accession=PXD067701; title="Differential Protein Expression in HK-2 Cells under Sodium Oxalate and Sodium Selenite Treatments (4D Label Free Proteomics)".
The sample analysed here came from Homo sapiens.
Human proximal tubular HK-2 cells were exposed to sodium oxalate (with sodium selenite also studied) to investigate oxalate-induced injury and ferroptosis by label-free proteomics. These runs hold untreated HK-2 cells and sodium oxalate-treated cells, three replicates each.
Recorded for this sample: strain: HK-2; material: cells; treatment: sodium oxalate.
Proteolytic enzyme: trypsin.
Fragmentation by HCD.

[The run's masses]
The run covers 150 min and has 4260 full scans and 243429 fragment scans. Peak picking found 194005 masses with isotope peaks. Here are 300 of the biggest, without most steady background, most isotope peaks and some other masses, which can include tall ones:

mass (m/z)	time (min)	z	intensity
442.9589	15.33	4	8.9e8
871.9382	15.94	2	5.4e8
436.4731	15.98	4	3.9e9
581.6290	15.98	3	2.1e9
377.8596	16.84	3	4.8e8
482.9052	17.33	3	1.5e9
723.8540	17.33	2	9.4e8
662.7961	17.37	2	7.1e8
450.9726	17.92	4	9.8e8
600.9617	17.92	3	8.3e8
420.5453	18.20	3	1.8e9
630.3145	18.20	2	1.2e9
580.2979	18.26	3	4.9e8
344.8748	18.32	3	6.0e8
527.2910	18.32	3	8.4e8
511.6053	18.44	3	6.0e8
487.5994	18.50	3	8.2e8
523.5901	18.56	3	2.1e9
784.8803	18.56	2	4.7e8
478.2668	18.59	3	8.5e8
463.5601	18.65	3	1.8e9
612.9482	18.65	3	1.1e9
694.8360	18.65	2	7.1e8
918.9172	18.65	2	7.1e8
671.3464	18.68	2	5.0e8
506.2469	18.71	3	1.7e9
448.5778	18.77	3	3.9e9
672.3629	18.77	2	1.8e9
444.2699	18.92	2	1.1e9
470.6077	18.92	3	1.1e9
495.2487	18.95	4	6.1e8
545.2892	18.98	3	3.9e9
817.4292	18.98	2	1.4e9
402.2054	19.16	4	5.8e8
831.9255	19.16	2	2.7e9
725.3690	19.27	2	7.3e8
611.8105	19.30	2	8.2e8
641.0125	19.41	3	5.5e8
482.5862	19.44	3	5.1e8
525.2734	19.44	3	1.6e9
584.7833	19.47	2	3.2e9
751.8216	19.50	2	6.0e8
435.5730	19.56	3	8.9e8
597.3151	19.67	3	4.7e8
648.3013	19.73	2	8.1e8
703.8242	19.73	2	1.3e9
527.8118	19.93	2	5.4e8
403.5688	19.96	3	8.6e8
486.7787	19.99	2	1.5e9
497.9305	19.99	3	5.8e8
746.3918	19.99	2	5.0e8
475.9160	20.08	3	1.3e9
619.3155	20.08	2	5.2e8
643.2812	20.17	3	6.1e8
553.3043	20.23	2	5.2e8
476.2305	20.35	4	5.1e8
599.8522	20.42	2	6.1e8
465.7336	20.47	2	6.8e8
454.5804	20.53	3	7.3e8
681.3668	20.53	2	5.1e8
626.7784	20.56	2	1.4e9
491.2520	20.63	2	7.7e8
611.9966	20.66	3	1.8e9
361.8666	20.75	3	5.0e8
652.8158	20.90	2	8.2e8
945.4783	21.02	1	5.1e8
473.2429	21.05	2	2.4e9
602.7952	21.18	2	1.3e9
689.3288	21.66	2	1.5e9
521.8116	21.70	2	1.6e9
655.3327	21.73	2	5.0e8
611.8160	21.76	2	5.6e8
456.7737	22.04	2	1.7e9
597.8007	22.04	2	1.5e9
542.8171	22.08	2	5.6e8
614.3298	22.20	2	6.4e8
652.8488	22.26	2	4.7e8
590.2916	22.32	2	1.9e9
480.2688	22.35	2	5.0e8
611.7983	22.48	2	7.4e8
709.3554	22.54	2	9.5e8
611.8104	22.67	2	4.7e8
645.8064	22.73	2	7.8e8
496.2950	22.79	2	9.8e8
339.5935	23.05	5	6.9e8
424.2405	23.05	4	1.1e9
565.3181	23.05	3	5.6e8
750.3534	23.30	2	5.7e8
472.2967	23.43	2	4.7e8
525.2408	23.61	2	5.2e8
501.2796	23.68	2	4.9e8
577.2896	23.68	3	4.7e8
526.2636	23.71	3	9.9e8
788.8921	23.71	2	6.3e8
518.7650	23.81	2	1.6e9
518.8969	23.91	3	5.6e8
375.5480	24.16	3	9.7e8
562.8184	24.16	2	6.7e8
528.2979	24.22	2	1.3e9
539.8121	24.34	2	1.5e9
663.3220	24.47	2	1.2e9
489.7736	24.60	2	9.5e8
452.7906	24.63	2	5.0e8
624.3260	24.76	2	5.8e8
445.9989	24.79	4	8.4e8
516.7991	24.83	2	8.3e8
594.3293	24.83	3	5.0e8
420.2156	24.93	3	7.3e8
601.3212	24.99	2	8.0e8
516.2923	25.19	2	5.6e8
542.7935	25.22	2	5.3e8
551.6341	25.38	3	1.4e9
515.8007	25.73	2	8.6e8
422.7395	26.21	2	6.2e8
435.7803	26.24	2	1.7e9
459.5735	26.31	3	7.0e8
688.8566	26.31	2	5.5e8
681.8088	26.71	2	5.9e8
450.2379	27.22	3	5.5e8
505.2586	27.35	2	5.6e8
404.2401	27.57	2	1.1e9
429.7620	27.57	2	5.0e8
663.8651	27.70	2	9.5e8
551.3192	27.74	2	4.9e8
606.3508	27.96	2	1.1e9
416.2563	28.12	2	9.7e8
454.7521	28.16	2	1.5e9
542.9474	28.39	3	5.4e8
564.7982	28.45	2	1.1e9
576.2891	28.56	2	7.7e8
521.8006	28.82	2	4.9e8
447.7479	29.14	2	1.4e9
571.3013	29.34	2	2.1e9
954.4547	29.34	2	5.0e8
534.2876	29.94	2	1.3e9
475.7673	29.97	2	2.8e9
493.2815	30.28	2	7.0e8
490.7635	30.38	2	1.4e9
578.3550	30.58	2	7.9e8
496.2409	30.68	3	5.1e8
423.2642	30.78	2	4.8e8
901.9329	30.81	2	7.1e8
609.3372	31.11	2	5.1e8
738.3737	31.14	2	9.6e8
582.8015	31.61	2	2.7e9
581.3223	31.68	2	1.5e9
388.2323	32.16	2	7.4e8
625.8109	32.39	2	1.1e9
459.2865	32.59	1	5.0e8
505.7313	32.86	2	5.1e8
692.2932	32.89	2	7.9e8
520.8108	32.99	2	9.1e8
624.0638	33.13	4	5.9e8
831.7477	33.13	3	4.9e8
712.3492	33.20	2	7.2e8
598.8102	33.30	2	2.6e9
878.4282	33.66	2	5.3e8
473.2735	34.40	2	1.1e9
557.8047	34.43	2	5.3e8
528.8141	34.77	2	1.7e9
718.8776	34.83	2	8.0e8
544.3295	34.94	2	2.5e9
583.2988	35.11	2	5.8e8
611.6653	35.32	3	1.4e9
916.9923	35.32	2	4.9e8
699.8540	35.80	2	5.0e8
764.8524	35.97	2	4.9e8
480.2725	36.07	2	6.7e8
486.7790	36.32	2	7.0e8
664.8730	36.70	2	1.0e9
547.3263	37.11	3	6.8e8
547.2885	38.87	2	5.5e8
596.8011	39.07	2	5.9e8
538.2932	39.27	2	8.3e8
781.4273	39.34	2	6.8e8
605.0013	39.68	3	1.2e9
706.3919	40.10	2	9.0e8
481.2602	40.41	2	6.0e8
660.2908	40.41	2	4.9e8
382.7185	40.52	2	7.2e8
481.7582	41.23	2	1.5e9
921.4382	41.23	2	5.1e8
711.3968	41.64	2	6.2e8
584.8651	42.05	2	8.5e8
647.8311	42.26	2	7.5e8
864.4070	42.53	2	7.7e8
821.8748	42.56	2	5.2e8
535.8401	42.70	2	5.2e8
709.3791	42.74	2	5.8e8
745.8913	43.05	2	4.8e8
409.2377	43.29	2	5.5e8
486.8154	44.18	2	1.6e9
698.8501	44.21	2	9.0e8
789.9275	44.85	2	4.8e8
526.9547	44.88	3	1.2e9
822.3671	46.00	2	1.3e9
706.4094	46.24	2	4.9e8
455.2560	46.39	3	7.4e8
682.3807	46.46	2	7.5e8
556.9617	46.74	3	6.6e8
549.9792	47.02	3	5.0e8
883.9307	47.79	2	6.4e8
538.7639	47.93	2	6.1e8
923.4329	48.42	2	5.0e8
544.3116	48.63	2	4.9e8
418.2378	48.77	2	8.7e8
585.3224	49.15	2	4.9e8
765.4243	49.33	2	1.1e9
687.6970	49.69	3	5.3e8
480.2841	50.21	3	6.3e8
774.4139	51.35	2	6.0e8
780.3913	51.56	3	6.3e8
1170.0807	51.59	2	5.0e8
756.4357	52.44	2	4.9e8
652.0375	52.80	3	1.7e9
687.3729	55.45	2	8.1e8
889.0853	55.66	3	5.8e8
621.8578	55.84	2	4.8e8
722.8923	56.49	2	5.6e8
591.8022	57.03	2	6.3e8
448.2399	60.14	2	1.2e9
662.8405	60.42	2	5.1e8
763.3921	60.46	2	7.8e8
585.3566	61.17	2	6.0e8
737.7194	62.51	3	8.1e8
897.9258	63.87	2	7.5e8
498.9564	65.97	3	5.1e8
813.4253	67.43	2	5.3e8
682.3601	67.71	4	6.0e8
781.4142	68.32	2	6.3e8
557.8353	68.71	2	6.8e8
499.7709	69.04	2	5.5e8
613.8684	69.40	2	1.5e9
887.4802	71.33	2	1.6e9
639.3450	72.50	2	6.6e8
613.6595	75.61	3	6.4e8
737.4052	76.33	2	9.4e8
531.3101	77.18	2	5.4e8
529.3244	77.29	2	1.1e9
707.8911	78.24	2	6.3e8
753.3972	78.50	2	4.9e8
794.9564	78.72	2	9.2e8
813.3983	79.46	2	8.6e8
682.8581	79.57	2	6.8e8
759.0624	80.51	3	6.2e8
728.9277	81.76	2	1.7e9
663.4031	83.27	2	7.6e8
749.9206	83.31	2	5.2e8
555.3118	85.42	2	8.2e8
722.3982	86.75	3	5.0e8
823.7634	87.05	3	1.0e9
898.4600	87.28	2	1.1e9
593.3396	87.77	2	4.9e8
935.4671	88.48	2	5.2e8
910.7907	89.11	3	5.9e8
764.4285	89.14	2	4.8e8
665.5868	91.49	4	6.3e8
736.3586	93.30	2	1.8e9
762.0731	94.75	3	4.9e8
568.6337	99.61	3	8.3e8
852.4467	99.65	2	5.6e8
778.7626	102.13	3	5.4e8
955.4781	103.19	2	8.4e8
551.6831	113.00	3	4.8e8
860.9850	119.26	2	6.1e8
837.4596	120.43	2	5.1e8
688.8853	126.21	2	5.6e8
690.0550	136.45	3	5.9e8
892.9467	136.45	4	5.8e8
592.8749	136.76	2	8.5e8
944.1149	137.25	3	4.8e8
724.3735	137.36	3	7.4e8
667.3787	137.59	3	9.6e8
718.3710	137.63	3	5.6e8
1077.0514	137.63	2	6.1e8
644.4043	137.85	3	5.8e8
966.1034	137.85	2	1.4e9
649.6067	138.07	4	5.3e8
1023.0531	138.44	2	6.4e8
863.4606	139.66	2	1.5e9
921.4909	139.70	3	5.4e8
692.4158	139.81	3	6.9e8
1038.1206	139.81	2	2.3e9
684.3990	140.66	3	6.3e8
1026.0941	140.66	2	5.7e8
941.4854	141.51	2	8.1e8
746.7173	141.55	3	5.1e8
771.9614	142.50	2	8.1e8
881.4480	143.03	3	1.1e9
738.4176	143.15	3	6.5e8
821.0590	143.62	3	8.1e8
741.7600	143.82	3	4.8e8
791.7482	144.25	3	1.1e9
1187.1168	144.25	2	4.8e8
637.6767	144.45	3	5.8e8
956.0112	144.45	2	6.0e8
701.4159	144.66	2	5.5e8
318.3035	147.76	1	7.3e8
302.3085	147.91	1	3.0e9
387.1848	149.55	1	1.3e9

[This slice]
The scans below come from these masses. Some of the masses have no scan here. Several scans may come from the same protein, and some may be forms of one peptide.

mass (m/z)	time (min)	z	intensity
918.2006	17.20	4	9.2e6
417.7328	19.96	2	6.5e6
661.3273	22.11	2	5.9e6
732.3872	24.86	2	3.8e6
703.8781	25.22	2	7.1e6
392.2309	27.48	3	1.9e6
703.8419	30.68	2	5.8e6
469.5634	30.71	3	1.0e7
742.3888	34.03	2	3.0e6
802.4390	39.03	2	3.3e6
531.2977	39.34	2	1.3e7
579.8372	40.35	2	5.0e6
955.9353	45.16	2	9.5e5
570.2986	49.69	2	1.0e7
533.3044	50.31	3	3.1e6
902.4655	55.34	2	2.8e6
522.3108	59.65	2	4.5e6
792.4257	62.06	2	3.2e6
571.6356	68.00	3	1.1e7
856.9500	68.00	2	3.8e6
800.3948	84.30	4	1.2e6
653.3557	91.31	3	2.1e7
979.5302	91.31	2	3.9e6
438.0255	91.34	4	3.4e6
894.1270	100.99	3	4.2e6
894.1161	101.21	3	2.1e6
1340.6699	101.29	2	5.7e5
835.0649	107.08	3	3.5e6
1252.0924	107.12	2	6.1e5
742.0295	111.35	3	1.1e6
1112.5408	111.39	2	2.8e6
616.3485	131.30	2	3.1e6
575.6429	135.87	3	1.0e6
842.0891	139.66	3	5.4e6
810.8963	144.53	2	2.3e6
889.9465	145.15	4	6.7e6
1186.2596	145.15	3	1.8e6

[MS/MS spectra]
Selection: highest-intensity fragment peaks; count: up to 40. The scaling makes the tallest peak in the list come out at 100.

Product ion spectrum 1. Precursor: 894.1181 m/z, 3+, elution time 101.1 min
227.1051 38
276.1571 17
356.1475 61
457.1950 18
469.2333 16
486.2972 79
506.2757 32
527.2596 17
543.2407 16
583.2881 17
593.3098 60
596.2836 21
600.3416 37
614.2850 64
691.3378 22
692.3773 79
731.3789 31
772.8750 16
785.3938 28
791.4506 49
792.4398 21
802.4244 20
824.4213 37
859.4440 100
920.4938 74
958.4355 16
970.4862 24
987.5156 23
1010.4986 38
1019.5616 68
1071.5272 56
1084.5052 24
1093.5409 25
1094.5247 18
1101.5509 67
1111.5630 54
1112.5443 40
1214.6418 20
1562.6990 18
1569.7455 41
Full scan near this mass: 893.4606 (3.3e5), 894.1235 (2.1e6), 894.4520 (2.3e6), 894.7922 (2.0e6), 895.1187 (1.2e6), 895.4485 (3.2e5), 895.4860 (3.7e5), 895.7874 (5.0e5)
Top candidate: SPETQAPLWTPEEINQGAMNPLEK - 0.99
From: Nestin (NES, P48681)
Assignments:
mz,ion
276.1571,y2
486.2972,y4
600.3416,y5
731.3789,y6
802.4244,y7
859.4440,y8
987.5156,y9
1101.5509,y10
1214.6418,y11
1569.7455,y14
785.3938,y14++
543.2407,b5
614.2850,b6
824.4213,b8
1010.4986,b9
1111.5630,b10
970.4862,y9-NH3
1084.5052,y10-NH3
596.2836,b6-H2O
1093.5409,b10-H2O
1094.5247,b10-NH3
227.1051,PE internal
356.1475,PEE internal
457.1950,TPEE internal
469.2333,PEEI internal

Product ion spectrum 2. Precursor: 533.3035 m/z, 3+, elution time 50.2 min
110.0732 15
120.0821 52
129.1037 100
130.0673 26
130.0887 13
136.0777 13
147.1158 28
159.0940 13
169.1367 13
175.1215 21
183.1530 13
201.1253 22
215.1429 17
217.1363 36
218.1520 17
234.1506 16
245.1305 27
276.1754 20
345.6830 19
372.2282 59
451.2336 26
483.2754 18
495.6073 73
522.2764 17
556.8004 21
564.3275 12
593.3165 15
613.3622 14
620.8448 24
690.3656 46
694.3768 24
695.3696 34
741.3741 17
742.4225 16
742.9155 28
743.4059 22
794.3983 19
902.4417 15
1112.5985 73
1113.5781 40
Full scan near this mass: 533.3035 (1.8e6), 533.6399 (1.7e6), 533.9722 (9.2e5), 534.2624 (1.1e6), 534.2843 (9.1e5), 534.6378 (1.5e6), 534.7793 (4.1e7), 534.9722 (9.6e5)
Top candidate: IPFKPLC(cam)ELQPGAK - 0.99
From: Bifunctional glutamate/proline--tRNA ligase (EPRS1, P07814)
Assignments:
mz,ion
147.1158,y1
218.1520,y2
372.2282,y4
613.3622,y6
742.4225,y7
902.4417,y8
1112.5985,y10
556.8004,y10++
620.8448,y11++
694.3768,y12++
742.9155,y13++
495.6073,y13+++
129.1037,y1-H2O
130.0887,y1-NH3
201.1253,y2-NH3
183.1530,a2
120.0821,imm(F)

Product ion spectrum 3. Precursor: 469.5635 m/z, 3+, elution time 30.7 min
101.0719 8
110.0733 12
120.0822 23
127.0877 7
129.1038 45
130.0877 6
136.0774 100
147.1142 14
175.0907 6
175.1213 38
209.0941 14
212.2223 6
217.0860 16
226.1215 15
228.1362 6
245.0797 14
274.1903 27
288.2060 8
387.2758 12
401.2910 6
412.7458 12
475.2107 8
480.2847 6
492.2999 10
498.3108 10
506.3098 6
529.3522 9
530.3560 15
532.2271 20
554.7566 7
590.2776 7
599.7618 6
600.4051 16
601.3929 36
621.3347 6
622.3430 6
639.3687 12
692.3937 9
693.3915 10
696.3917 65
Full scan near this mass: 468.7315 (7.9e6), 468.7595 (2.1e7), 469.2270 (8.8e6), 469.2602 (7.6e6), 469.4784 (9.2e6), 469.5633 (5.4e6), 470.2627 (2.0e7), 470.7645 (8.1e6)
Top candidate: GGLAMAC(cam)HDSFLK - 0.50
From: Protein S100-A11 (S100A11, P31949), if the peptide is right
Assignments:
mz,ion
147.1142,y1
554.7566,y9++
590.2776,y10++
228.1362,b3
129.1038,y1-H2O
130.0877,y1-NH3
110.0733,imm(H)
120.0822,imm(F)

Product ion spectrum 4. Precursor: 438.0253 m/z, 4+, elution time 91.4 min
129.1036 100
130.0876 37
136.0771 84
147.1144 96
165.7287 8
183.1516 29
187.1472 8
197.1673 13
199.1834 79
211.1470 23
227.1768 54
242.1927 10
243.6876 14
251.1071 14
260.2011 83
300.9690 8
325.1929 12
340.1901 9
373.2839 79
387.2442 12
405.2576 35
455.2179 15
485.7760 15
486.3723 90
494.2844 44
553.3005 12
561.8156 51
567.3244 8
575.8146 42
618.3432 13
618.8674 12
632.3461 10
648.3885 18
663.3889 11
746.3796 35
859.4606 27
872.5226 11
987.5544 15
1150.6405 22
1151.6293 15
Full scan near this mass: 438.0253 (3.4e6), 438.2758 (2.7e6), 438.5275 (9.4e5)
Top candidate: no confident match

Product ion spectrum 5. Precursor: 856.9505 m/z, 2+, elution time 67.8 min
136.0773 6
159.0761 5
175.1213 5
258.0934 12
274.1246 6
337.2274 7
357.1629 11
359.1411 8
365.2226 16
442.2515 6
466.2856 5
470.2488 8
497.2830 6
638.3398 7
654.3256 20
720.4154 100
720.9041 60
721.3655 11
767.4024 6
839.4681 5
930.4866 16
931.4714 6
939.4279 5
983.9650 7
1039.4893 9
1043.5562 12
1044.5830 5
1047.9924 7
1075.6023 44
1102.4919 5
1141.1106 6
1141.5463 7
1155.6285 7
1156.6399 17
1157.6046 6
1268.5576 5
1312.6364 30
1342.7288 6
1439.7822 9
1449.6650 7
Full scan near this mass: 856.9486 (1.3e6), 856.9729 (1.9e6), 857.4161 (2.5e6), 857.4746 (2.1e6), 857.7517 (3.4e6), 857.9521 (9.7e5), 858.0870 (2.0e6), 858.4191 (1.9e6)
Top candidate: EAPC(cam)VLIYIPDGHTK - 0.90
From: Bifunctional glutamate/proline--tRNA ligase (EPRS1, P07814)
Assignments:
mz,ion
654.3256,y6
767.4024,y7
1043.5562,y9
1156.6399,y10
136.0773,imm(Y)

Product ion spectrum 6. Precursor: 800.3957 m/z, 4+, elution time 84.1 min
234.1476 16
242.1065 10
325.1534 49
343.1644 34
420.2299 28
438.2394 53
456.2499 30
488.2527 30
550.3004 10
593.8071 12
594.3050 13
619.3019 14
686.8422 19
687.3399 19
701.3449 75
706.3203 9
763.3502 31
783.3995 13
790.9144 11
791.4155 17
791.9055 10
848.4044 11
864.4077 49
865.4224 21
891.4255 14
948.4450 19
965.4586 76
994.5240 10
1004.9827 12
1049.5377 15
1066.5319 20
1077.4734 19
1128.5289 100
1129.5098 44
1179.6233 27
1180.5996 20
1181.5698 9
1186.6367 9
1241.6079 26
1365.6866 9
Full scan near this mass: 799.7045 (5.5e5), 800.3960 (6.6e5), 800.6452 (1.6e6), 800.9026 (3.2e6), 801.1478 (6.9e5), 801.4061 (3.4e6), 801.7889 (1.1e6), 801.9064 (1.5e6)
Top candidate: SLLAFDQQPAMHHSFANIIGEQGSMPSER - 0.90
From: Centromere protein F (CENPF, P49454)
Assignments:
mz,ion
488.2527,y4
706.3203,y6
763.3502,y7
1077.4734,y10
891.4255,b16++
948.4450,b17++
1004.9827,b18++

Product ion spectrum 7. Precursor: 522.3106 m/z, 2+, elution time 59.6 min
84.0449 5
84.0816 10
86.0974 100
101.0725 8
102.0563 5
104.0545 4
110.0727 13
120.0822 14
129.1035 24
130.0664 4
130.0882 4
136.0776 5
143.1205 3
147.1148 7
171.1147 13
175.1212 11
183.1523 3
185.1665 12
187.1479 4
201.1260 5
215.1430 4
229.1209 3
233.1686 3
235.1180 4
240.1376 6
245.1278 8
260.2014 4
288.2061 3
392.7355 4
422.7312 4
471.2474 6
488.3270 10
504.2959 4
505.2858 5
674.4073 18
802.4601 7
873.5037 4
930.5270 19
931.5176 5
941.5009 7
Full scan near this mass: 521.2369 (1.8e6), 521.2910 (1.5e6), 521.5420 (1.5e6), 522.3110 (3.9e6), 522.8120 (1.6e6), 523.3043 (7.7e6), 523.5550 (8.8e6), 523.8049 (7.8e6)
Top candidate: IGAQWSILR - 0.99
From: 26S proteasome non-ATPase regulatory subunit 8 (PSMD8, P48556)
Assignments:
mz,ion
175.1212,y1
288.2061,y2
488.3270,y4
674.4073,y5
802.4601,y6
873.5037,y7
930.5270,y8
171.1147,b2
392.7355,y6-H2O++
143.1205,a2
201.1260,SI internal
84.0449,imm(Q-NH3)
86.0974,imm(L/I)
101.0725,imm(Q)

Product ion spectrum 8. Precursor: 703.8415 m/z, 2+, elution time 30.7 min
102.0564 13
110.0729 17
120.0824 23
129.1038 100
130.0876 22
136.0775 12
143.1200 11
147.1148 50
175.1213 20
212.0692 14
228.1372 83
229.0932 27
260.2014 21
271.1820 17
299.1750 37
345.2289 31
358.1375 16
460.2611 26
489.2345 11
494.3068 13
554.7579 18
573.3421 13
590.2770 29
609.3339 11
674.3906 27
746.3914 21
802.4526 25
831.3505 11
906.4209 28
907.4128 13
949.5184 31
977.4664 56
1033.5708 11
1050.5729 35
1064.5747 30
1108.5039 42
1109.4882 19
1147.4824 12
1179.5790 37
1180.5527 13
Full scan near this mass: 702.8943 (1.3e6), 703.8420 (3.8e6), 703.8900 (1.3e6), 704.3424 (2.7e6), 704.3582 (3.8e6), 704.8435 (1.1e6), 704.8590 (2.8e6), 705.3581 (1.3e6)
Top candidate: GGLAMAC(cam)HDSFLK - 0.99
From: Protein S100-A11 (S100A11, P31949)
Assignments:
mz,ion
147.1148,y1
260.2014,y2
494.3068,y4
609.3339,y5
746.3914,y6
906.4209,y7
977.4664,y8
489.2345,y8++
1108.5039,y9
554.7579,y9++
590.2770,y10++
228.1372,b3
299.1750,b4
1147.4824,b11
129.1038,y1-H2O
130.0876,y1-NH3
271.1820,a4
110.0729,imm(H)
120.0824,imm(F)

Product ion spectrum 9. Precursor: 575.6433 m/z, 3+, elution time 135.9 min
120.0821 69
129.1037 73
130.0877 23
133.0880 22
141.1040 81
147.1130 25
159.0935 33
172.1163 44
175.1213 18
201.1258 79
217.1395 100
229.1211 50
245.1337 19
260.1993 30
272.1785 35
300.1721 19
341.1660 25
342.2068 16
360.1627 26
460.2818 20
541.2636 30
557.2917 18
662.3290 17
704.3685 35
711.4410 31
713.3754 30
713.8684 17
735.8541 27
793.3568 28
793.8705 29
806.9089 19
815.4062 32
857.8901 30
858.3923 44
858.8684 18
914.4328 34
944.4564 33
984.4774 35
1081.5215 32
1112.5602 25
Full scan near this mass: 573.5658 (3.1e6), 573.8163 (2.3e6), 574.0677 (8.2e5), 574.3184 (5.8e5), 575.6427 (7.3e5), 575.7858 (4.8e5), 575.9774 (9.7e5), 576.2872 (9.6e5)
Top candidate: IWEAIKDFFDAEIK - 0.90
From: Bifunctional glutamate/proline--tRNA ligase (EPRS1, P07814)
Assignments:
mz,ion
147.1130,y1
260.1993,y2
460.2818,y4
984.4774,y8
1112.5602,y9
713.3754,y12++
300.1721,b2
129.1037,y1-H2O
130.0877,y1-NH3
557.2917,y5-H2O
704.3685,y6-H2O
272.1785,a2
120.0821,imm(F)
159.0935,imm(W)

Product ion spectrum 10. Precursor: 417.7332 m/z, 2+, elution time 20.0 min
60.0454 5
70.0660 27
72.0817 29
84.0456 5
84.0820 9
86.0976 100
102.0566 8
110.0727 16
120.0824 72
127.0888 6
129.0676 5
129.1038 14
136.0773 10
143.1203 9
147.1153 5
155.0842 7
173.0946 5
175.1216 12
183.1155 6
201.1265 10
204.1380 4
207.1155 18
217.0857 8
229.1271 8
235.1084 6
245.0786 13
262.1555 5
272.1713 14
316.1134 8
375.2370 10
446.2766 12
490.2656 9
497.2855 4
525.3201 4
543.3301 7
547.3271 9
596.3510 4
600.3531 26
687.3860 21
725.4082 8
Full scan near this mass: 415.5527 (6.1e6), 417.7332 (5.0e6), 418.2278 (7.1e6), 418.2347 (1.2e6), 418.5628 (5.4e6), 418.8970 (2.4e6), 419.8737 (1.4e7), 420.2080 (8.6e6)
Top candidate: FSGPAISR - 0.99
From: Ribose-phosphate pyrophosphokinase 1 (PRPS1, P60891) (or a close relative)
Assignments:
mz,ion
175.1216,y1
262.1555,y2
375.2370,y3
446.2766,y4
543.3301,y5
272.1713,y5++
600.3531,y6
687.3860,y7
235.1084,b2
525.3201,y5-H2O
207.1155,a2
127.0888,GP-CO internal
155.0842,GP internal
183.1155,IS-H2O internal
201.1265,IS internal
60.0454,imm(S)
70.0660,imm(P)
86.0976,imm(L/I)
120.0824,imm(F)

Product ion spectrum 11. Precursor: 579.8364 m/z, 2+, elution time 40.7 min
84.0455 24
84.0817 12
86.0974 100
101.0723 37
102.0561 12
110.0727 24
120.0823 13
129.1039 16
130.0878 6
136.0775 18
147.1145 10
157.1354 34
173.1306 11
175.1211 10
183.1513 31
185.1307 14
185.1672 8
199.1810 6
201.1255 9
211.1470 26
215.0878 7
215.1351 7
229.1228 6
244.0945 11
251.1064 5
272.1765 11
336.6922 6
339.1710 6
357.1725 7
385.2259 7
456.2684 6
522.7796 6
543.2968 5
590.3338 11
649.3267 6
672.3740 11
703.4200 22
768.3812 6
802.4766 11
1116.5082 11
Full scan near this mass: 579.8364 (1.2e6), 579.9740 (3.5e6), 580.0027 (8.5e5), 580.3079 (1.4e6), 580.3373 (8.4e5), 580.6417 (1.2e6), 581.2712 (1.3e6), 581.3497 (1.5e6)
Top candidate: ENLVLSTNLR - 0.99
From: Centromere protein F (CENPF, P49454)
Assignments:
mz,ion
175.1211,y1
590.3338,y5
703.4200,y6
802.4766,y7
244.0945,b2
357.1725,b3
385.2259,y3-NH3
339.1710,b3-H2O
102.0561,a1
84.0455,imm(E-H2O)
86.0974,imm(L/I)

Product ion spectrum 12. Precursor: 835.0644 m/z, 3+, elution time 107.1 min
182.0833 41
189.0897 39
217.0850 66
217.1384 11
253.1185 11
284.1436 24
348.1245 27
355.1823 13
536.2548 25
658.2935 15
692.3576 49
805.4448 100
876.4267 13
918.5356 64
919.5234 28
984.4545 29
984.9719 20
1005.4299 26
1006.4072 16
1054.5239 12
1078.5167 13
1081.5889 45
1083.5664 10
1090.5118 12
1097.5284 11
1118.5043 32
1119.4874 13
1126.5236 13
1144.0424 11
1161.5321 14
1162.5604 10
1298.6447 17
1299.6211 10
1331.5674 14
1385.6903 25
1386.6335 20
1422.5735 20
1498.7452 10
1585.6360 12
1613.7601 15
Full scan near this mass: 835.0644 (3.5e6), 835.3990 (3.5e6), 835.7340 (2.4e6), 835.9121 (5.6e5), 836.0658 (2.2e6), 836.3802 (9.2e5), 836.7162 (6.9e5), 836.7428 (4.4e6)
Top candidate: SEMIEYHDISGC(cam)YILRPWAY - 0.99
From: Bifunctional glutamate/proline--tRNA ligase (EPRS1, P07814)
Assignments:
mz,ion
182.0833,y1
253.1185,y2
536.2548,y4
692.3576,y5
805.4448,y6
918.5356,y7
1081.5889,y8
1298.6447,y10
1385.6903,y11
1498.7452,y12
1613.7601,y13
1078.5167,y17++
1144.0424,y18++
217.0850,b2
348.1245,b3
1118.5043,b9
1422.5735,b12
1585.6360,b13
984.4545,b16++
1161.5321,b19++
189.0897,a2
284.1436,PW internal

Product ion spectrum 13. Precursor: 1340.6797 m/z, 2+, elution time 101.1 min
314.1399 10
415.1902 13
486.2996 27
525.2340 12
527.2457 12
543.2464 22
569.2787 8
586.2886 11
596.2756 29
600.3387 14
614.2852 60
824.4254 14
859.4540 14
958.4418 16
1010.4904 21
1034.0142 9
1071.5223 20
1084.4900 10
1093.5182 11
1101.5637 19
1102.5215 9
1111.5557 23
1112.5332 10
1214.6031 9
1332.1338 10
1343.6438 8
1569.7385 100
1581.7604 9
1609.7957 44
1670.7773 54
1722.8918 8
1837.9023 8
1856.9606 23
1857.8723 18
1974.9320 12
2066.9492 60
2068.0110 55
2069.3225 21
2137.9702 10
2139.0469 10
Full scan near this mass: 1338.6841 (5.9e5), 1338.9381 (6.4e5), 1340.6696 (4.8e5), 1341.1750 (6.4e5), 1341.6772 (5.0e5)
Same neutral mass as scan 1, at another charge and at about the same time. Shared peaks include scan 1's b8, b9, b10, y4, y5, y8, y10 and y14.
Top candidate: SPETQAPLWTPEEINQGAMNPLEK - 0.90
From: Nestin (NES, P48681)
Assignments:
mz,ion
486.2996,y4
600.3387,y5
859.4540,y8
1101.5637,y10
1214.6031,y11
1343.6438,y12
1569.7385,y14
1670.7773,y15
1034.0142,y18++
314.1399,b3
415.1902,b4
543.2464,b5
614.2852,b6
824.4254,b8
1010.4904,b9
1111.5557,b10
1084.4900,y10-NH3
525.2340,b5-H2O
596.2756,b6-H2O
1093.5182,b10-H2O
586.2886,a6
1332.1338,parent-NH3++

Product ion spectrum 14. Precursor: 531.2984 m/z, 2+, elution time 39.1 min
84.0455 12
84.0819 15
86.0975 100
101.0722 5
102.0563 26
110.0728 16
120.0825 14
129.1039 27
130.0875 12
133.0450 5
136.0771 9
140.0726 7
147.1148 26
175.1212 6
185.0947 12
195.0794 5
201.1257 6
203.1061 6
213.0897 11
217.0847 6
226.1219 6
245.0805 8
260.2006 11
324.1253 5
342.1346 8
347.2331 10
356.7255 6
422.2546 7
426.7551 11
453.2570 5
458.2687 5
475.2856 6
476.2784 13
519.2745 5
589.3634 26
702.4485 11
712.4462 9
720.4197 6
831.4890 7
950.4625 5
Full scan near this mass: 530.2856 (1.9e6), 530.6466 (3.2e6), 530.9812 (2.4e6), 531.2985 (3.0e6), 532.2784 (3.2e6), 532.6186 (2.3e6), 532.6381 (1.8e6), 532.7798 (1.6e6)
Top candidate: ETEILESLK - 0.99
From: Nestin (NES, P48681)
Assignments:
mz,ion
147.1148,y1
260.2006,y2
347.2331,y3
476.2784,y4
589.3634,y5
702.4485,y6
831.4890,y7
129.1039,y1-H2O
130.0875,y1-NH3
458.2687,y4-H2O
213.0897,b2-H2O
342.1346,b3-H2O
102.0563,a1
203.1061,a2
201.1257,SL internal
217.0847,ES internal
84.0455,imm(E-H2O)
84.0819,imm(K-NH3)
86.0975,imm(L/I)

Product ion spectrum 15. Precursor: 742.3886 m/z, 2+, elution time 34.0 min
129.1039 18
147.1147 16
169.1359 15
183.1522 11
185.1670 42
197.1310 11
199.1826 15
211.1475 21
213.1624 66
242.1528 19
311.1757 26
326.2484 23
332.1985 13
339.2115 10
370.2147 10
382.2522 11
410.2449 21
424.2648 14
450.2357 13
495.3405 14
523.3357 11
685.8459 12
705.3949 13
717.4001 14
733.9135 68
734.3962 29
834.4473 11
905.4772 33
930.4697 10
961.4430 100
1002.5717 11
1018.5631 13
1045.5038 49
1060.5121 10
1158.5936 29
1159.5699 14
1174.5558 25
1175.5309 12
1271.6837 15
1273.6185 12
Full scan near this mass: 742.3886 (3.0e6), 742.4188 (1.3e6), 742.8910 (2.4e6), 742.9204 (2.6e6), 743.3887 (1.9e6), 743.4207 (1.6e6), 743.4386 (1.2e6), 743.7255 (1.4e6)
Top candidate: IPVNVPEAQEEMK - 0.99
From: Bifunctional glutamate/proline--tRNA ligase (EPRS1, P07814)
Assignments:
mz,ion
147.1147,y1
961.4430,y8
1060.5121,y9
1174.5558,y10
1273.6185,y11
685.8459,y12++
211.1475,b2
424.2648,b4
523.3357,b5
129.1039,y1-H2O
183.1522,a2
311.1757,PVN internal
410.2449,PVNV internal

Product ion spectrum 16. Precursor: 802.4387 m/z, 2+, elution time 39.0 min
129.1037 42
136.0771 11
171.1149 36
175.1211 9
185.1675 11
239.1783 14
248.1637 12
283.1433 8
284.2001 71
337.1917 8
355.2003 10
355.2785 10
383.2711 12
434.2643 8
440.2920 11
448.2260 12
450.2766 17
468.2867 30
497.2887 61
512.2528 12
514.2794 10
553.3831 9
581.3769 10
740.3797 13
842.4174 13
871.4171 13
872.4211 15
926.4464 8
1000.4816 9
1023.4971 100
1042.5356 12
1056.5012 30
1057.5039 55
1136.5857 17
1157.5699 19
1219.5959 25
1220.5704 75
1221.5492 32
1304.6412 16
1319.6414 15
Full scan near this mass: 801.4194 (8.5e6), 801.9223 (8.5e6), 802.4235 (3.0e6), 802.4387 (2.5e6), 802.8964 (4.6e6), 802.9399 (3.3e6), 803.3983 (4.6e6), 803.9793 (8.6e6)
Top candidate: IPASVLPGPEEPGGQR - 0.85
From: Nestin (NES, P48681)
Assignments:
mz,ion
175.1211,y1
514.2794,y5
926.4464,y9
1023.4971,y10
512.2528,y10++
1136.5857,y11
468.2867,b5
581.3769,b6
450.2766,b5-H2O
440.2920,a5
355.2003,PASV internal

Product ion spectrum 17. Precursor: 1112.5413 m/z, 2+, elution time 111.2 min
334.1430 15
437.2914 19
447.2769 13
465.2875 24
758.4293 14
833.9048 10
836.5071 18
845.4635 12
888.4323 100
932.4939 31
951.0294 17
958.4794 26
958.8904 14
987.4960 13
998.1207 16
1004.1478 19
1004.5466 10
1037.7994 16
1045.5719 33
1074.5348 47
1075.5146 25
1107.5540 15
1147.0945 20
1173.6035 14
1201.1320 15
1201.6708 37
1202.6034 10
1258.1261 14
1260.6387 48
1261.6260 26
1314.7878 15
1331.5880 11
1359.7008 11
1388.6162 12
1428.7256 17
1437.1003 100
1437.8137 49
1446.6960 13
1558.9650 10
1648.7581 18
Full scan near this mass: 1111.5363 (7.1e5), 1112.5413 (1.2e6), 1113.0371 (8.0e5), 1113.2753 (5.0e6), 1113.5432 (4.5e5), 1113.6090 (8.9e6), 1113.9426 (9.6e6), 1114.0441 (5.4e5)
Top candidate: GEFLESDSVSVSVPWDDSLR - 0.90
From: Nestin (NES, P48681)
Assignments:
mz,ion
888.4323,y7
987.4960,y8
1074.5348,y9
1173.6035,y10
1260.6387,y11
1359.7008,y12
334.1430,b3
1428.7256,y13-H2O
1075.5146,y19-NH3++

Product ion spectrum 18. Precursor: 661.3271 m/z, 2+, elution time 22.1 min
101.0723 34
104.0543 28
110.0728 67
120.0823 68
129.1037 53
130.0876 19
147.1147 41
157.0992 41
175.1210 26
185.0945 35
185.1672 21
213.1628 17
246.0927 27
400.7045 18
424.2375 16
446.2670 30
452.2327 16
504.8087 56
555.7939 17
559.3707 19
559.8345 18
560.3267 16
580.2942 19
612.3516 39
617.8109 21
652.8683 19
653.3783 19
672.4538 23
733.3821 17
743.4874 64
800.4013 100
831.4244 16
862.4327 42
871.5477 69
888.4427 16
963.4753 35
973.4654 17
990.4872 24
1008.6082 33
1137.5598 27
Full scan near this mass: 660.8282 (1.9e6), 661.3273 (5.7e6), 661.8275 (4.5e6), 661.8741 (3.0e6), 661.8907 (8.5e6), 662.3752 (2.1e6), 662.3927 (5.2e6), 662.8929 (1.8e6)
Top candidate: SPFQEEEGSALK - 0.90
From: Nestin (NES, P48681)
Assignments:
mz,ion
147.1147,y1
733.3821,y7
862.4327,y8
990.4872,y9
1137.5598,y10
617.8109,y11++
185.0945,b2
129.1037,y1-H2O
130.0876,y1-NH3
973.4654,y9-NH3
157.0992,a2
101.0723,imm(Q)
120.0823,imm(F)

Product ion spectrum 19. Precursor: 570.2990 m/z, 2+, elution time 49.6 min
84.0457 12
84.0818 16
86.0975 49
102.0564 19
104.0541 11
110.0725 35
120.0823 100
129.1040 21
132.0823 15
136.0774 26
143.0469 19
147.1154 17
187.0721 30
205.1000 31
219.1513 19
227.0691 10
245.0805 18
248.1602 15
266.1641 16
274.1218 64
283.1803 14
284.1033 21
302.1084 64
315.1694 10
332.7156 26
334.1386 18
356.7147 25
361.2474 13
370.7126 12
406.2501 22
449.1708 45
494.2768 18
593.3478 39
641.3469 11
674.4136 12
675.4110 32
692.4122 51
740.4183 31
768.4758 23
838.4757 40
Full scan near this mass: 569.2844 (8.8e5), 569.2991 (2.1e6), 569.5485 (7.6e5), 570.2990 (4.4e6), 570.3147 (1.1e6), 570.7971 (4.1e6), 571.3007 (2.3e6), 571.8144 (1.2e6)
Top candidate: DWYSQVITK - 0.99
From: Bifunctional glutamate/proline--tRNA ligase (EPRS1, P07814)
Assignments:
mz,ion
147.1154,y1
248.1602,y2
361.2474,y3
675.4110,y6
838.4757,y7
302.1084,b2
129.1040,y1-H2O
284.1033,b2-H2O
274.1218,a2
315.1694,SQV internal
84.0457,imm(Q-NH3)
84.0818,imm(K-NH3)
86.0975,imm(L/I)
136.0774,imm(Y)

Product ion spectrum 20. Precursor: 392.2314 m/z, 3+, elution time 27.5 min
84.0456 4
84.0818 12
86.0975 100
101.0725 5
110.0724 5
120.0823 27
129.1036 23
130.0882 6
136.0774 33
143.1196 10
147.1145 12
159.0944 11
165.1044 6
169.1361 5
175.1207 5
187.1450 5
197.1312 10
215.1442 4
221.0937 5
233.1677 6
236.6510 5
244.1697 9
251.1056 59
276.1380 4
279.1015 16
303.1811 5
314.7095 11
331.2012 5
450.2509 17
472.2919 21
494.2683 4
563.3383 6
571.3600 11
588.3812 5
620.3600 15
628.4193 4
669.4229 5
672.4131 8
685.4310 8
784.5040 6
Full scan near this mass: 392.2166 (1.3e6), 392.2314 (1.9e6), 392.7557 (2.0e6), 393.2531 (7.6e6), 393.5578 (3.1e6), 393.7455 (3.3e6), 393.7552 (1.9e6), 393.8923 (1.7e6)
Top candidate: GLKPVWYSPK - 0.65
From: Bifunctional glutamate/proline--tRNA ligase (EPRS1, P07814), if the peptide is right
Assignments:
mz,ion
147.1145,y1
244.1697,y2
331.2012,y3
494.2683,y4
129.1036,y1-H2O
130.0882,y1-NH3
143.1196,a2
84.0818,imm(K-NH3)
86.0975,imm(L/I)
136.0774,imm(Y)
159.0944,imm(W)

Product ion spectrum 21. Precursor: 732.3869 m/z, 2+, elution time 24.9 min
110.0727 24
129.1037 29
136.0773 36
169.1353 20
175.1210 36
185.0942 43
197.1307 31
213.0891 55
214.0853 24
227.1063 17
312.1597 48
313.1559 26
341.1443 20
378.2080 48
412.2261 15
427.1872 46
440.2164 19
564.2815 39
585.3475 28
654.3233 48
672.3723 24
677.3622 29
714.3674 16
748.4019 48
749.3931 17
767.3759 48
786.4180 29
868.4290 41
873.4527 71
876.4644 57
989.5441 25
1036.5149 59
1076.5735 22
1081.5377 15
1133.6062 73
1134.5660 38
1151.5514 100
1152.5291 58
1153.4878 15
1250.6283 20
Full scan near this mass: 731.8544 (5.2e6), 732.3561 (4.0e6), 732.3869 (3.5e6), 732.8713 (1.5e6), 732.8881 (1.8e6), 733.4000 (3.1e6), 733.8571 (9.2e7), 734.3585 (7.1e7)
Top candidate: GSSVGSLQALSSSQR - 0.99
From: Nestin (NES, P48681)
Assignments:
mz,ion
175.1210,y1
564.2815,y5
677.3622,y6
748.4019,y7
876.4644,y8
989.5441,y9
1076.5735,y10
1133.6062,y11
214.0853,b3-H2O
313.1559,b4-H2O

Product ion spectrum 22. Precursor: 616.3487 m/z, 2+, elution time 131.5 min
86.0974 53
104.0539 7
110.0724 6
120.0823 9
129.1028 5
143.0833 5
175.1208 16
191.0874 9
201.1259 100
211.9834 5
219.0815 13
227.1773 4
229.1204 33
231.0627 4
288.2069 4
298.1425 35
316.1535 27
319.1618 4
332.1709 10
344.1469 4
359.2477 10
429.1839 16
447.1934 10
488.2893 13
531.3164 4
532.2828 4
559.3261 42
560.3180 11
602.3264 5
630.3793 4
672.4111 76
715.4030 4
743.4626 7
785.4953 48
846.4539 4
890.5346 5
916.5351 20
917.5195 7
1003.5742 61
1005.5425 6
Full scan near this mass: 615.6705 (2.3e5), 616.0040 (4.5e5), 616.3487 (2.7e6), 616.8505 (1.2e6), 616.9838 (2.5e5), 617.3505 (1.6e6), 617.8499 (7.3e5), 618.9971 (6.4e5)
Top candidate: DISMILAEAIR - 0.99
From: Ribose-phosphate pyrophosphokinase 1 (PRPS1, P60891) (or a close relative)
Assignments:
mz,ion
175.1208,y1
288.2069,y2
359.2477,y3
488.2893,y4
559.3261,y5
672.4111,y6
785.4953,y7
916.5351,y8
1003.5742,y9
229.1204,b2
316.1535,b3
447.1934,b4
298.1425,b3-H2O
429.1839,b4-H2O
201.1259,a2
191.0874,SM-CO internal
219.0815,SM internal
227.1773,IL internal
86.0974,imm(L/I)
104.0539,imm(M)

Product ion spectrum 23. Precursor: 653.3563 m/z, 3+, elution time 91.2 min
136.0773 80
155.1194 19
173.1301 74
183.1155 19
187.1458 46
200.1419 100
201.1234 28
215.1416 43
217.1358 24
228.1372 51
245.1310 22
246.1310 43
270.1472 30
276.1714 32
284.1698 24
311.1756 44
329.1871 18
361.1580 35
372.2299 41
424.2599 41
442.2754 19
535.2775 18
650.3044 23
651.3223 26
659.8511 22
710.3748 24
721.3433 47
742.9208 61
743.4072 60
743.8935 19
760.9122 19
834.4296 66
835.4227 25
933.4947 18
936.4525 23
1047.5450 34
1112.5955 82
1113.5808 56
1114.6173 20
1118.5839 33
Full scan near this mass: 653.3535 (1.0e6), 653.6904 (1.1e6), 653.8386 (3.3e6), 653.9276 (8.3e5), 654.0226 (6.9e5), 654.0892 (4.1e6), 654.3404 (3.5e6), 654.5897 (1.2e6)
Top candidate: SLC(cam)IPFKPLC(cam)ELQPGAK - 0.90
From: Bifunctional glutamate/proline--tRNA ligase (EPRS1, P07814)
Assignments:
mz,ion
372.2299,y4
1112.5955,y10
201.1234,b2
361.1580,b3
183.1155,b2-H2O
173.1301,a2

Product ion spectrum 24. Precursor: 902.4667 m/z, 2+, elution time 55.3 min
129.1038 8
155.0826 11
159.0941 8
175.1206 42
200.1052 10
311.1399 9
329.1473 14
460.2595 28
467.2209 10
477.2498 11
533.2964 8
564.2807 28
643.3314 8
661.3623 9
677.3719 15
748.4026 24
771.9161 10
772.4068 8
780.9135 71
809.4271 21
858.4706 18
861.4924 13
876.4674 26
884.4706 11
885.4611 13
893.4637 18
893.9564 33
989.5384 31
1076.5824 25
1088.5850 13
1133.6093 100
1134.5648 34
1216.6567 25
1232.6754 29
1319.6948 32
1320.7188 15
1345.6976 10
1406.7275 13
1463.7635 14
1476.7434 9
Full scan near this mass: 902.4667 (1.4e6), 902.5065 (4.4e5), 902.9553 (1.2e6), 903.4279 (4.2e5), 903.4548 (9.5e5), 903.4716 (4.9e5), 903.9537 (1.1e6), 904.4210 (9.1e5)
Against scan 21, the neutral mass is about 340.16 Da heavier. Shared peaks include scan 21's y1, y5, y6, y7, y8, y9, y10 and y11.
Top candidate: WGPGSSVGSLQALSSSQR - 0.99
From: Nestin (NES, P48681)
Assignments:
mz,ion
175.1206,y1
477.2498,y4
564.2807,y5
677.3719,y6
748.4026,y7
876.4674,y8
989.5384,y9
1076.5824,y10
1133.6093,y11
1232.6754,y12
1319.6948,y13
1406.7275,y14
1463.7635,y15
780.9135,y16++
809.4271,y17++
858.4706,y8-H2O
771.9161,y16-H2O++
772.4068,y16-NH3++
893.4637,parent-H2O++
893.9564,parent-NH3++
155.0826,GP internal
200.1052,QA internal
329.1473,PGSS internal
159.0941,imm(W)

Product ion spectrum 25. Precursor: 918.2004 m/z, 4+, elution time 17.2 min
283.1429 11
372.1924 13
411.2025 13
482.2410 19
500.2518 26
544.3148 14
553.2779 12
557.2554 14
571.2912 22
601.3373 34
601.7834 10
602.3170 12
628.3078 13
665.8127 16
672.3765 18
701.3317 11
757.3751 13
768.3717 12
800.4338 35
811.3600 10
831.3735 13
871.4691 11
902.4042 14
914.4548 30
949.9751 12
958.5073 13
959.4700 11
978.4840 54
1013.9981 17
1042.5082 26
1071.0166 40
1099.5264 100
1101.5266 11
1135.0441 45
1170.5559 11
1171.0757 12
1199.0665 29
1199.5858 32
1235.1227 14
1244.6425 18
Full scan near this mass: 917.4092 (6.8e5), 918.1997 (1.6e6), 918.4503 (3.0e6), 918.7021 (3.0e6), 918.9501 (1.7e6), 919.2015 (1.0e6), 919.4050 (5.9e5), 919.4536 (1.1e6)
Top candidate: EQLSDHFKDVMAGLMYPPPLYDAHELWHAMK - 0.60
From: Annexin A10 (ANXA10, Q9UJ72), if the peptide is right
Assignments:
mz,ion
914.4548,y7
757.3751,y12++
1135.0441,y19++
1170.5559,y20++
1199.5858,b10
665.8127,b11++
701.3317,b12++
768.3717,y6-NH3
553.2779,y9-NH3++

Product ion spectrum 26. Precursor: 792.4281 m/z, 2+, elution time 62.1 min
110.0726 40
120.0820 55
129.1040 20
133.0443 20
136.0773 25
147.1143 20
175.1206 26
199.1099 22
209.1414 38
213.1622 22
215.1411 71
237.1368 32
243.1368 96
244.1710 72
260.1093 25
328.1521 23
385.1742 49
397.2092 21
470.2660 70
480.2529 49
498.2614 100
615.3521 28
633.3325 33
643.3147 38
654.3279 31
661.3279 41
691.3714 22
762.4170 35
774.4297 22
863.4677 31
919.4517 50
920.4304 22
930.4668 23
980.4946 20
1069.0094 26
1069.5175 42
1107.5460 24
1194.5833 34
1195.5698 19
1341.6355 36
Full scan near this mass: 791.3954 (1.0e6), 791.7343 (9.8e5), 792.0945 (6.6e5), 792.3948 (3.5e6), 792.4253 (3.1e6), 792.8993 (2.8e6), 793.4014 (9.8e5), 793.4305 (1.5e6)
Top candidate: APC(cam)VLIYIPDGHTK - 0.35
From: Bifunctional glutamate/proline--tRNA ligase (EPRS1, P07814), if the peptide is right
Assignments:
mz,ion
147.1143,y1
654.3279,y6
930.4668,y8
110.0726,imm(H)
133.0443,imm(C(cam))
136.0773,imm(Y)

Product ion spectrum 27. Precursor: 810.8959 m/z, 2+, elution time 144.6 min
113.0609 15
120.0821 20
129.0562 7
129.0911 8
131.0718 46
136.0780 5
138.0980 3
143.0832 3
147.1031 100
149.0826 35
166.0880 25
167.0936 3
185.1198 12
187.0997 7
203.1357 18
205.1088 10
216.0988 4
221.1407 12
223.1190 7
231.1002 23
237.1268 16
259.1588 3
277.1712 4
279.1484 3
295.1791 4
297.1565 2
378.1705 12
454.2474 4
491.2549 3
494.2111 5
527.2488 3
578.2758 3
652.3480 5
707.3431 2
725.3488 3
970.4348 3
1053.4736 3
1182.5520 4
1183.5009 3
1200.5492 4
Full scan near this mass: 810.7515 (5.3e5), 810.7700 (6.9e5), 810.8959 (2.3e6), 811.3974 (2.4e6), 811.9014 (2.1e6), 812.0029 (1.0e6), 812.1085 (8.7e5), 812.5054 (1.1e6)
Top candidate: TEFLSFMNTELAAF - 0.99
From: Protein S100-A11 (S100A11, P31949)
Assignments:
mz,ion
166.0880,y1
237.1268,y2
231.1002,b2
378.1705,b3
491.2549,b4
725.3488,b6
970.4348,b8
1200.5492,b10
707.3431,b6-H2O
1053.4736,b9-H2O
1183.5009,b10-NH3
494.2111,FMNT internal
120.0821,imm(F)
167.0936,y1 isotope

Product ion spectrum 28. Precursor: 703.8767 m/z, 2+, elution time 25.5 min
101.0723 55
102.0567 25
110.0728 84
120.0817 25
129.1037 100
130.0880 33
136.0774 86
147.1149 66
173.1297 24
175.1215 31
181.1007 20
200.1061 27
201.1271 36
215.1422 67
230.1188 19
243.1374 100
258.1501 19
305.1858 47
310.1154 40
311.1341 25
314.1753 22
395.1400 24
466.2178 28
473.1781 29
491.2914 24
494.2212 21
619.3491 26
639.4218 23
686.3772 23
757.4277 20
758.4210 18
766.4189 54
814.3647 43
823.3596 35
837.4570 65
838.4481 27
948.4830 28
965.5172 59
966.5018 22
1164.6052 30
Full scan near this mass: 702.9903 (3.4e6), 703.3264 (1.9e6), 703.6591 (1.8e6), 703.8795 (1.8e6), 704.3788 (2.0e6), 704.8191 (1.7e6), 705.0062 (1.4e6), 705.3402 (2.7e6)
Top candidate: LEAQQAFQSVGTK - 0.99
From: Bifunctional glutamate/proline--tRNA ligase (EPRS1, P07814)
Assignments:
mz,ion
147.1149,y1
305.1858,y3
491.2914,y5
619.3491,y6
766.4189,y7
837.4570,y8
965.5172,y9
1164.6052,y11
243.1374,b2
314.1753,b3
129.1037,y1-H2O
130.0880,y1-NH3
948.4830,y9-NH3
215.1422,a2
200.1061,AQ internal
258.1501,VGT internal
101.0723,imm(Q)
102.0567,imm(E)
120.0817,imm(F)

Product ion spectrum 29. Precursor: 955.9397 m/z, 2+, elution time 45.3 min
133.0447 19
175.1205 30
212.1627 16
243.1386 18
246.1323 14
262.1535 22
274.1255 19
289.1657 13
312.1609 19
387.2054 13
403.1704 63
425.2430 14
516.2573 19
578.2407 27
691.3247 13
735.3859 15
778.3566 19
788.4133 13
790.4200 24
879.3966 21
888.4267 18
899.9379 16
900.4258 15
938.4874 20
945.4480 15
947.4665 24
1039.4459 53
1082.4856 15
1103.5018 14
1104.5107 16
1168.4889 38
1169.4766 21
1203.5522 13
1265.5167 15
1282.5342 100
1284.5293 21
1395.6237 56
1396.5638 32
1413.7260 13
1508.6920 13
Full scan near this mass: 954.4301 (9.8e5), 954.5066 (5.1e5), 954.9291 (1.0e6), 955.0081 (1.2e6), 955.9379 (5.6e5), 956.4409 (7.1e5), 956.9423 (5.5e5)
Top candidate: LEC(cam)LLNEC(cam)TSLC(cam)ENR - 0.99
From: Centromere protein F (CENPF, P49454)
Assignments:
mz,ion
175.1205,y1
289.1657,y2
578.2407,y4
691.3247,y5
778.3566,y6
879.3966,y7
1039.4459,y8
1168.4889,y9
1282.5342,y10
1395.6237,y11
1508.6920,y12
243.1386,b2
403.1704,b3
516.2573,b4
1265.5167,y10-NH3
246.1323,C(cam)L-CO internal
274.1255,C(cam)L internal
133.0447,imm(C(cam))

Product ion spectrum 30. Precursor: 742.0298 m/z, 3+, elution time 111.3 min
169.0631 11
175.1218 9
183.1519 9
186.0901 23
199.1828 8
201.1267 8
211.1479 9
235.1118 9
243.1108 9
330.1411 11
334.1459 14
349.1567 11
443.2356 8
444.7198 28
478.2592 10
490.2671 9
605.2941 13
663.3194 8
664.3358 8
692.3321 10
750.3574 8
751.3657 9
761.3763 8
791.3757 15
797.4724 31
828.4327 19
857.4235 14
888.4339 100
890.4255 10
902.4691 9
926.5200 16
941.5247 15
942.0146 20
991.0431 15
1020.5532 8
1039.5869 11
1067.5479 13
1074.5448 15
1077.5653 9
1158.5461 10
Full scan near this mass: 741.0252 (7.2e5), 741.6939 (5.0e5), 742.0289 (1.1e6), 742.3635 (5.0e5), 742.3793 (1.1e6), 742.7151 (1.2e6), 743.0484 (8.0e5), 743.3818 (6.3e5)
Same neutral mass as scan 17, at another charge and at about the same time. Recurring here: scan 17's b3, y7 and y9.
Top candidate: GEFLESDSVSVSVPWDDSLR - 0.90
From: Nestin (NES, P48681)
Assignments:
mz,ion
175.1218,y1
490.2671,y4
605.2941,y5
791.3757,y6
888.4339,y7
444.7198,y7++
1074.5448,y9
334.1459,b3
663.3194,b6
169.0631,b2-H2O

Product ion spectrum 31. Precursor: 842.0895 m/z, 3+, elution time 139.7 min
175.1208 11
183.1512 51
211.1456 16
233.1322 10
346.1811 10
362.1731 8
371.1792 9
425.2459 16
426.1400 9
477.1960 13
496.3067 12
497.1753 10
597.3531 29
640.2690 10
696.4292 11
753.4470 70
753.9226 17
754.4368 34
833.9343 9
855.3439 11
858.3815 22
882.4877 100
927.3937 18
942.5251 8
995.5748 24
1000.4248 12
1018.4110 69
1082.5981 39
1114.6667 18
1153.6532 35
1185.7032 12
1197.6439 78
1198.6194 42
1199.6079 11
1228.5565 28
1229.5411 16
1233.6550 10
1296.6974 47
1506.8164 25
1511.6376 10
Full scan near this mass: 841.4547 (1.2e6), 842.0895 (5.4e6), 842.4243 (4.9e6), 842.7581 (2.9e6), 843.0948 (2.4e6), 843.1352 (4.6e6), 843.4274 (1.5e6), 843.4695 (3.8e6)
Top candidate: YPTYDFAC(cam)PIVDSIEGVTHALR - 0.99
From: Bifunctional glutamate/proline--tRNA ligase (EPRS1, P07814)
Assignments:
mz,ion
175.1208,y1
496.3067,y4
597.3531,y5
696.4292,y6
753.4470,y7
882.4877,y8
995.5748,y9
1082.5981,y10
1197.6439,y11
1296.6974,y12
1506.8164,y14
753.9226,y14++
833.9343,y15++
362.1731,b3
640.2690,b5
858.3815,b7
1018.4110,b8
1228.5565,b10
1511.6376,b13-H2O
233.1322,a2
183.1512,PI-CO internal
211.1456,PI internal
371.1792,C(cam)PI internal
425.2459,PIVD internal

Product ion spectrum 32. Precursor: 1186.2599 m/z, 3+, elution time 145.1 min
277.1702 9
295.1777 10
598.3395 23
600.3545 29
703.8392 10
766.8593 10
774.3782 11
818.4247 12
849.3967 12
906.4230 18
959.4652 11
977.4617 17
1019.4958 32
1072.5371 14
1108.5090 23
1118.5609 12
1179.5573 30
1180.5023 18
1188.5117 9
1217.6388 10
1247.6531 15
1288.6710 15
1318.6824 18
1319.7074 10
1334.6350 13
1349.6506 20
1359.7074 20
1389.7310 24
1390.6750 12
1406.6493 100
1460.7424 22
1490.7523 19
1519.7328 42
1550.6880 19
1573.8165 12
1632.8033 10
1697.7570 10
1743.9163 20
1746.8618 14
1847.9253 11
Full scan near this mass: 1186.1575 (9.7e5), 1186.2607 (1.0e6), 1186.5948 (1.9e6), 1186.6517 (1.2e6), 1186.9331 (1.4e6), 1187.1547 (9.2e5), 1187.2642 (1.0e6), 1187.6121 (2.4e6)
Relative to scan 8, the neutral mass is about 2150.09 Da heavier. Recurring here: that scan's y7, y8 and y9.
Top candidate: KLDTNSDGQLDFSEFLNLIGGLAMAC(cam)HDSFLK - 0.90
From: Protein S100-A11 (S100A11, P31949)
Assignments:
mz,ion
906.4230,y7
977.4617,y8
1108.5090,y9
1179.5573,y10
1349.6506,y12
1406.6493,y13
703.8392,y13++
1519.7328,y14
1632.8033,y15
1746.8618,y16
774.3782,b7
959.4652,b9
1072.5371,b10
1334.6350,b12
1550.6880,b14
1697.7570,b15
849.3967,b15++
1019.4958,b18++
766.8593,b14-H2O++

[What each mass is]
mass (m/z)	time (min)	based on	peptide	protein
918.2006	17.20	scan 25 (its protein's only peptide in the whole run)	EQLSDHFKDVMAGLMYPPPLYDAHELWHAMK (uncertain)	ANXA10, if the peptide is right (rests on one peptide)
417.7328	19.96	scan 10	FSGPAISR	PRPS1 (or a close relative)
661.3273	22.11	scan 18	SPFQEEEGSALK	NES
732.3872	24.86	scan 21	GSSVGSLQALSSSQR	NES
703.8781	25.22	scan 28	LEAQQAFQSVGTK	EPRS1
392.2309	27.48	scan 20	GLKPVWYSPK (uncertain)	EPRS1, if the peptide is right
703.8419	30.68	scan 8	GGLAMAC(cam)HDSFLK	S100A11
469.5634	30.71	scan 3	GGLAMAC(cam)HDSFLK (only a guess)	S100A11, if the peptide is right
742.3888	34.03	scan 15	IPVNVPEAQEEMK	EPRS1
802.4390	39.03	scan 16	IPASVLPGPEEPGGQR	NES
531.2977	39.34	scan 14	ETEILESLK	NES
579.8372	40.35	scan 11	ENLVLSTNLR	CENPF
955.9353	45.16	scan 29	LEC(cam)LLNEC(cam)TSLC(cam)ENR	CENPF
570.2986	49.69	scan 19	DWYSQVITK	EPRS1
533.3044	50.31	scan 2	IPFKPLC(cam)ELQPGAK	EPRS1
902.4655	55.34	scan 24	WGPGSSVGSLQALSSSQR	NES
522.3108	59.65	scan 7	IGAQWSILR	PSMD8
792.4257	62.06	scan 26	APC(cam)VLIYIPDGHTK (only a guess)	EPRS1, if the peptide is right
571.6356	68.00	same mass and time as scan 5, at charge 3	EAPC(cam)VLIYIPDGHTK	EPRS1
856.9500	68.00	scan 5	EAPC(cam)VLIYIPDGHTK	EPRS1
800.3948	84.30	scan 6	SLLAFDQQPAMHHSFANIIGEQGSMPSER	CENPF
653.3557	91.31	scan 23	SLC(cam)IPFKPLC(cam)ELQPGAK	EPRS1
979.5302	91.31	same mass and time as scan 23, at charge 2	SLC(cam)IPFKPLC(cam)ELQPGAK	EPRS1
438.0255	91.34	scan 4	unknown	-
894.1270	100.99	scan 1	SPETQAPLWTPEEINQGAMNPLEK	NES
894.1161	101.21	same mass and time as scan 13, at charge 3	SPETQAPLWTPEEINQGAMNPLEK	NES
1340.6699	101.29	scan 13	SPETQAPLWTPEEINQGAMNPLEK	NES
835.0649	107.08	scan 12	SEMIEYHDISGC(cam)YILRPWAY	EPRS1
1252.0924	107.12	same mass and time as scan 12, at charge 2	SEMIEYHDISGC(cam)YILRPWAY	EPRS1
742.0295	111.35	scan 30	GEFLESDSVSVSVPWDDSLR	NES
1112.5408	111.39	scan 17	GEFLESDSVSVSVPWDDSLR	NES
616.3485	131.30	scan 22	DISMILAEAIR	PRPS1 (or a close relative)
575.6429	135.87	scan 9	IWEAIKDFFDAEIK	EPRS1
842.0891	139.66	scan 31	YPTYDFAC(cam)PIVDSIEGVTHALR	EPRS1
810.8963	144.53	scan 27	TEFLSFMNTELAAF	S100A11
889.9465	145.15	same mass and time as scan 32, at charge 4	KLDTNSDGQLDFSEFLNLIGGLAMAC(cam)HDSFLK	S100A11
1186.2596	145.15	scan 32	KLDTNSDGQLDFSEFLNLIGGLAMAC(cam)HDSFLK	S100A11

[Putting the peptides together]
- Scans 1, 13, 14, 16, 17, 18, 21, 24 and 30: 7 peptides of Nestin (NES, P48681). These scans cover residues 436-451, 822-830, 842-865, 1437-1474 and 1577-1588 of its 1621 residues.
- Scans 2, 5, 9, 12, 15, 19, 23, 28 and 31: 9 peptides of Bifunctional glutamate/proline--tRNA ligase (EPRS1, P07814). These scans cover residues 154-166, 374-395, 516-528, 694-708, 1026-1054, 1056-1069 and 1478-1494 of its 1512 residues. Scans 20 and 26 may belong here too.
- Scans 6, 11 and 29: 3 peptides of Centromere protein F (CENPF, P49454). These scans cover residues 783-811, 1053-1067 and 1445-1454 of its 3114 residues.
- Scans 8, 27 and 32: 3 peptides of Protein S100-A11 (S100A11, P31949). These scans cover residues 37-50 and 66-97 of its 105 residues. Scan 3 may belong here too.
- Scans 10 and 22: 2 peptides of Ribose-phosphate pyrophosphokinase 1 (PRPS1, P60891). These scans cover residues 253-260 and 291-301 of its 318 residues. Each could also come from a close relative.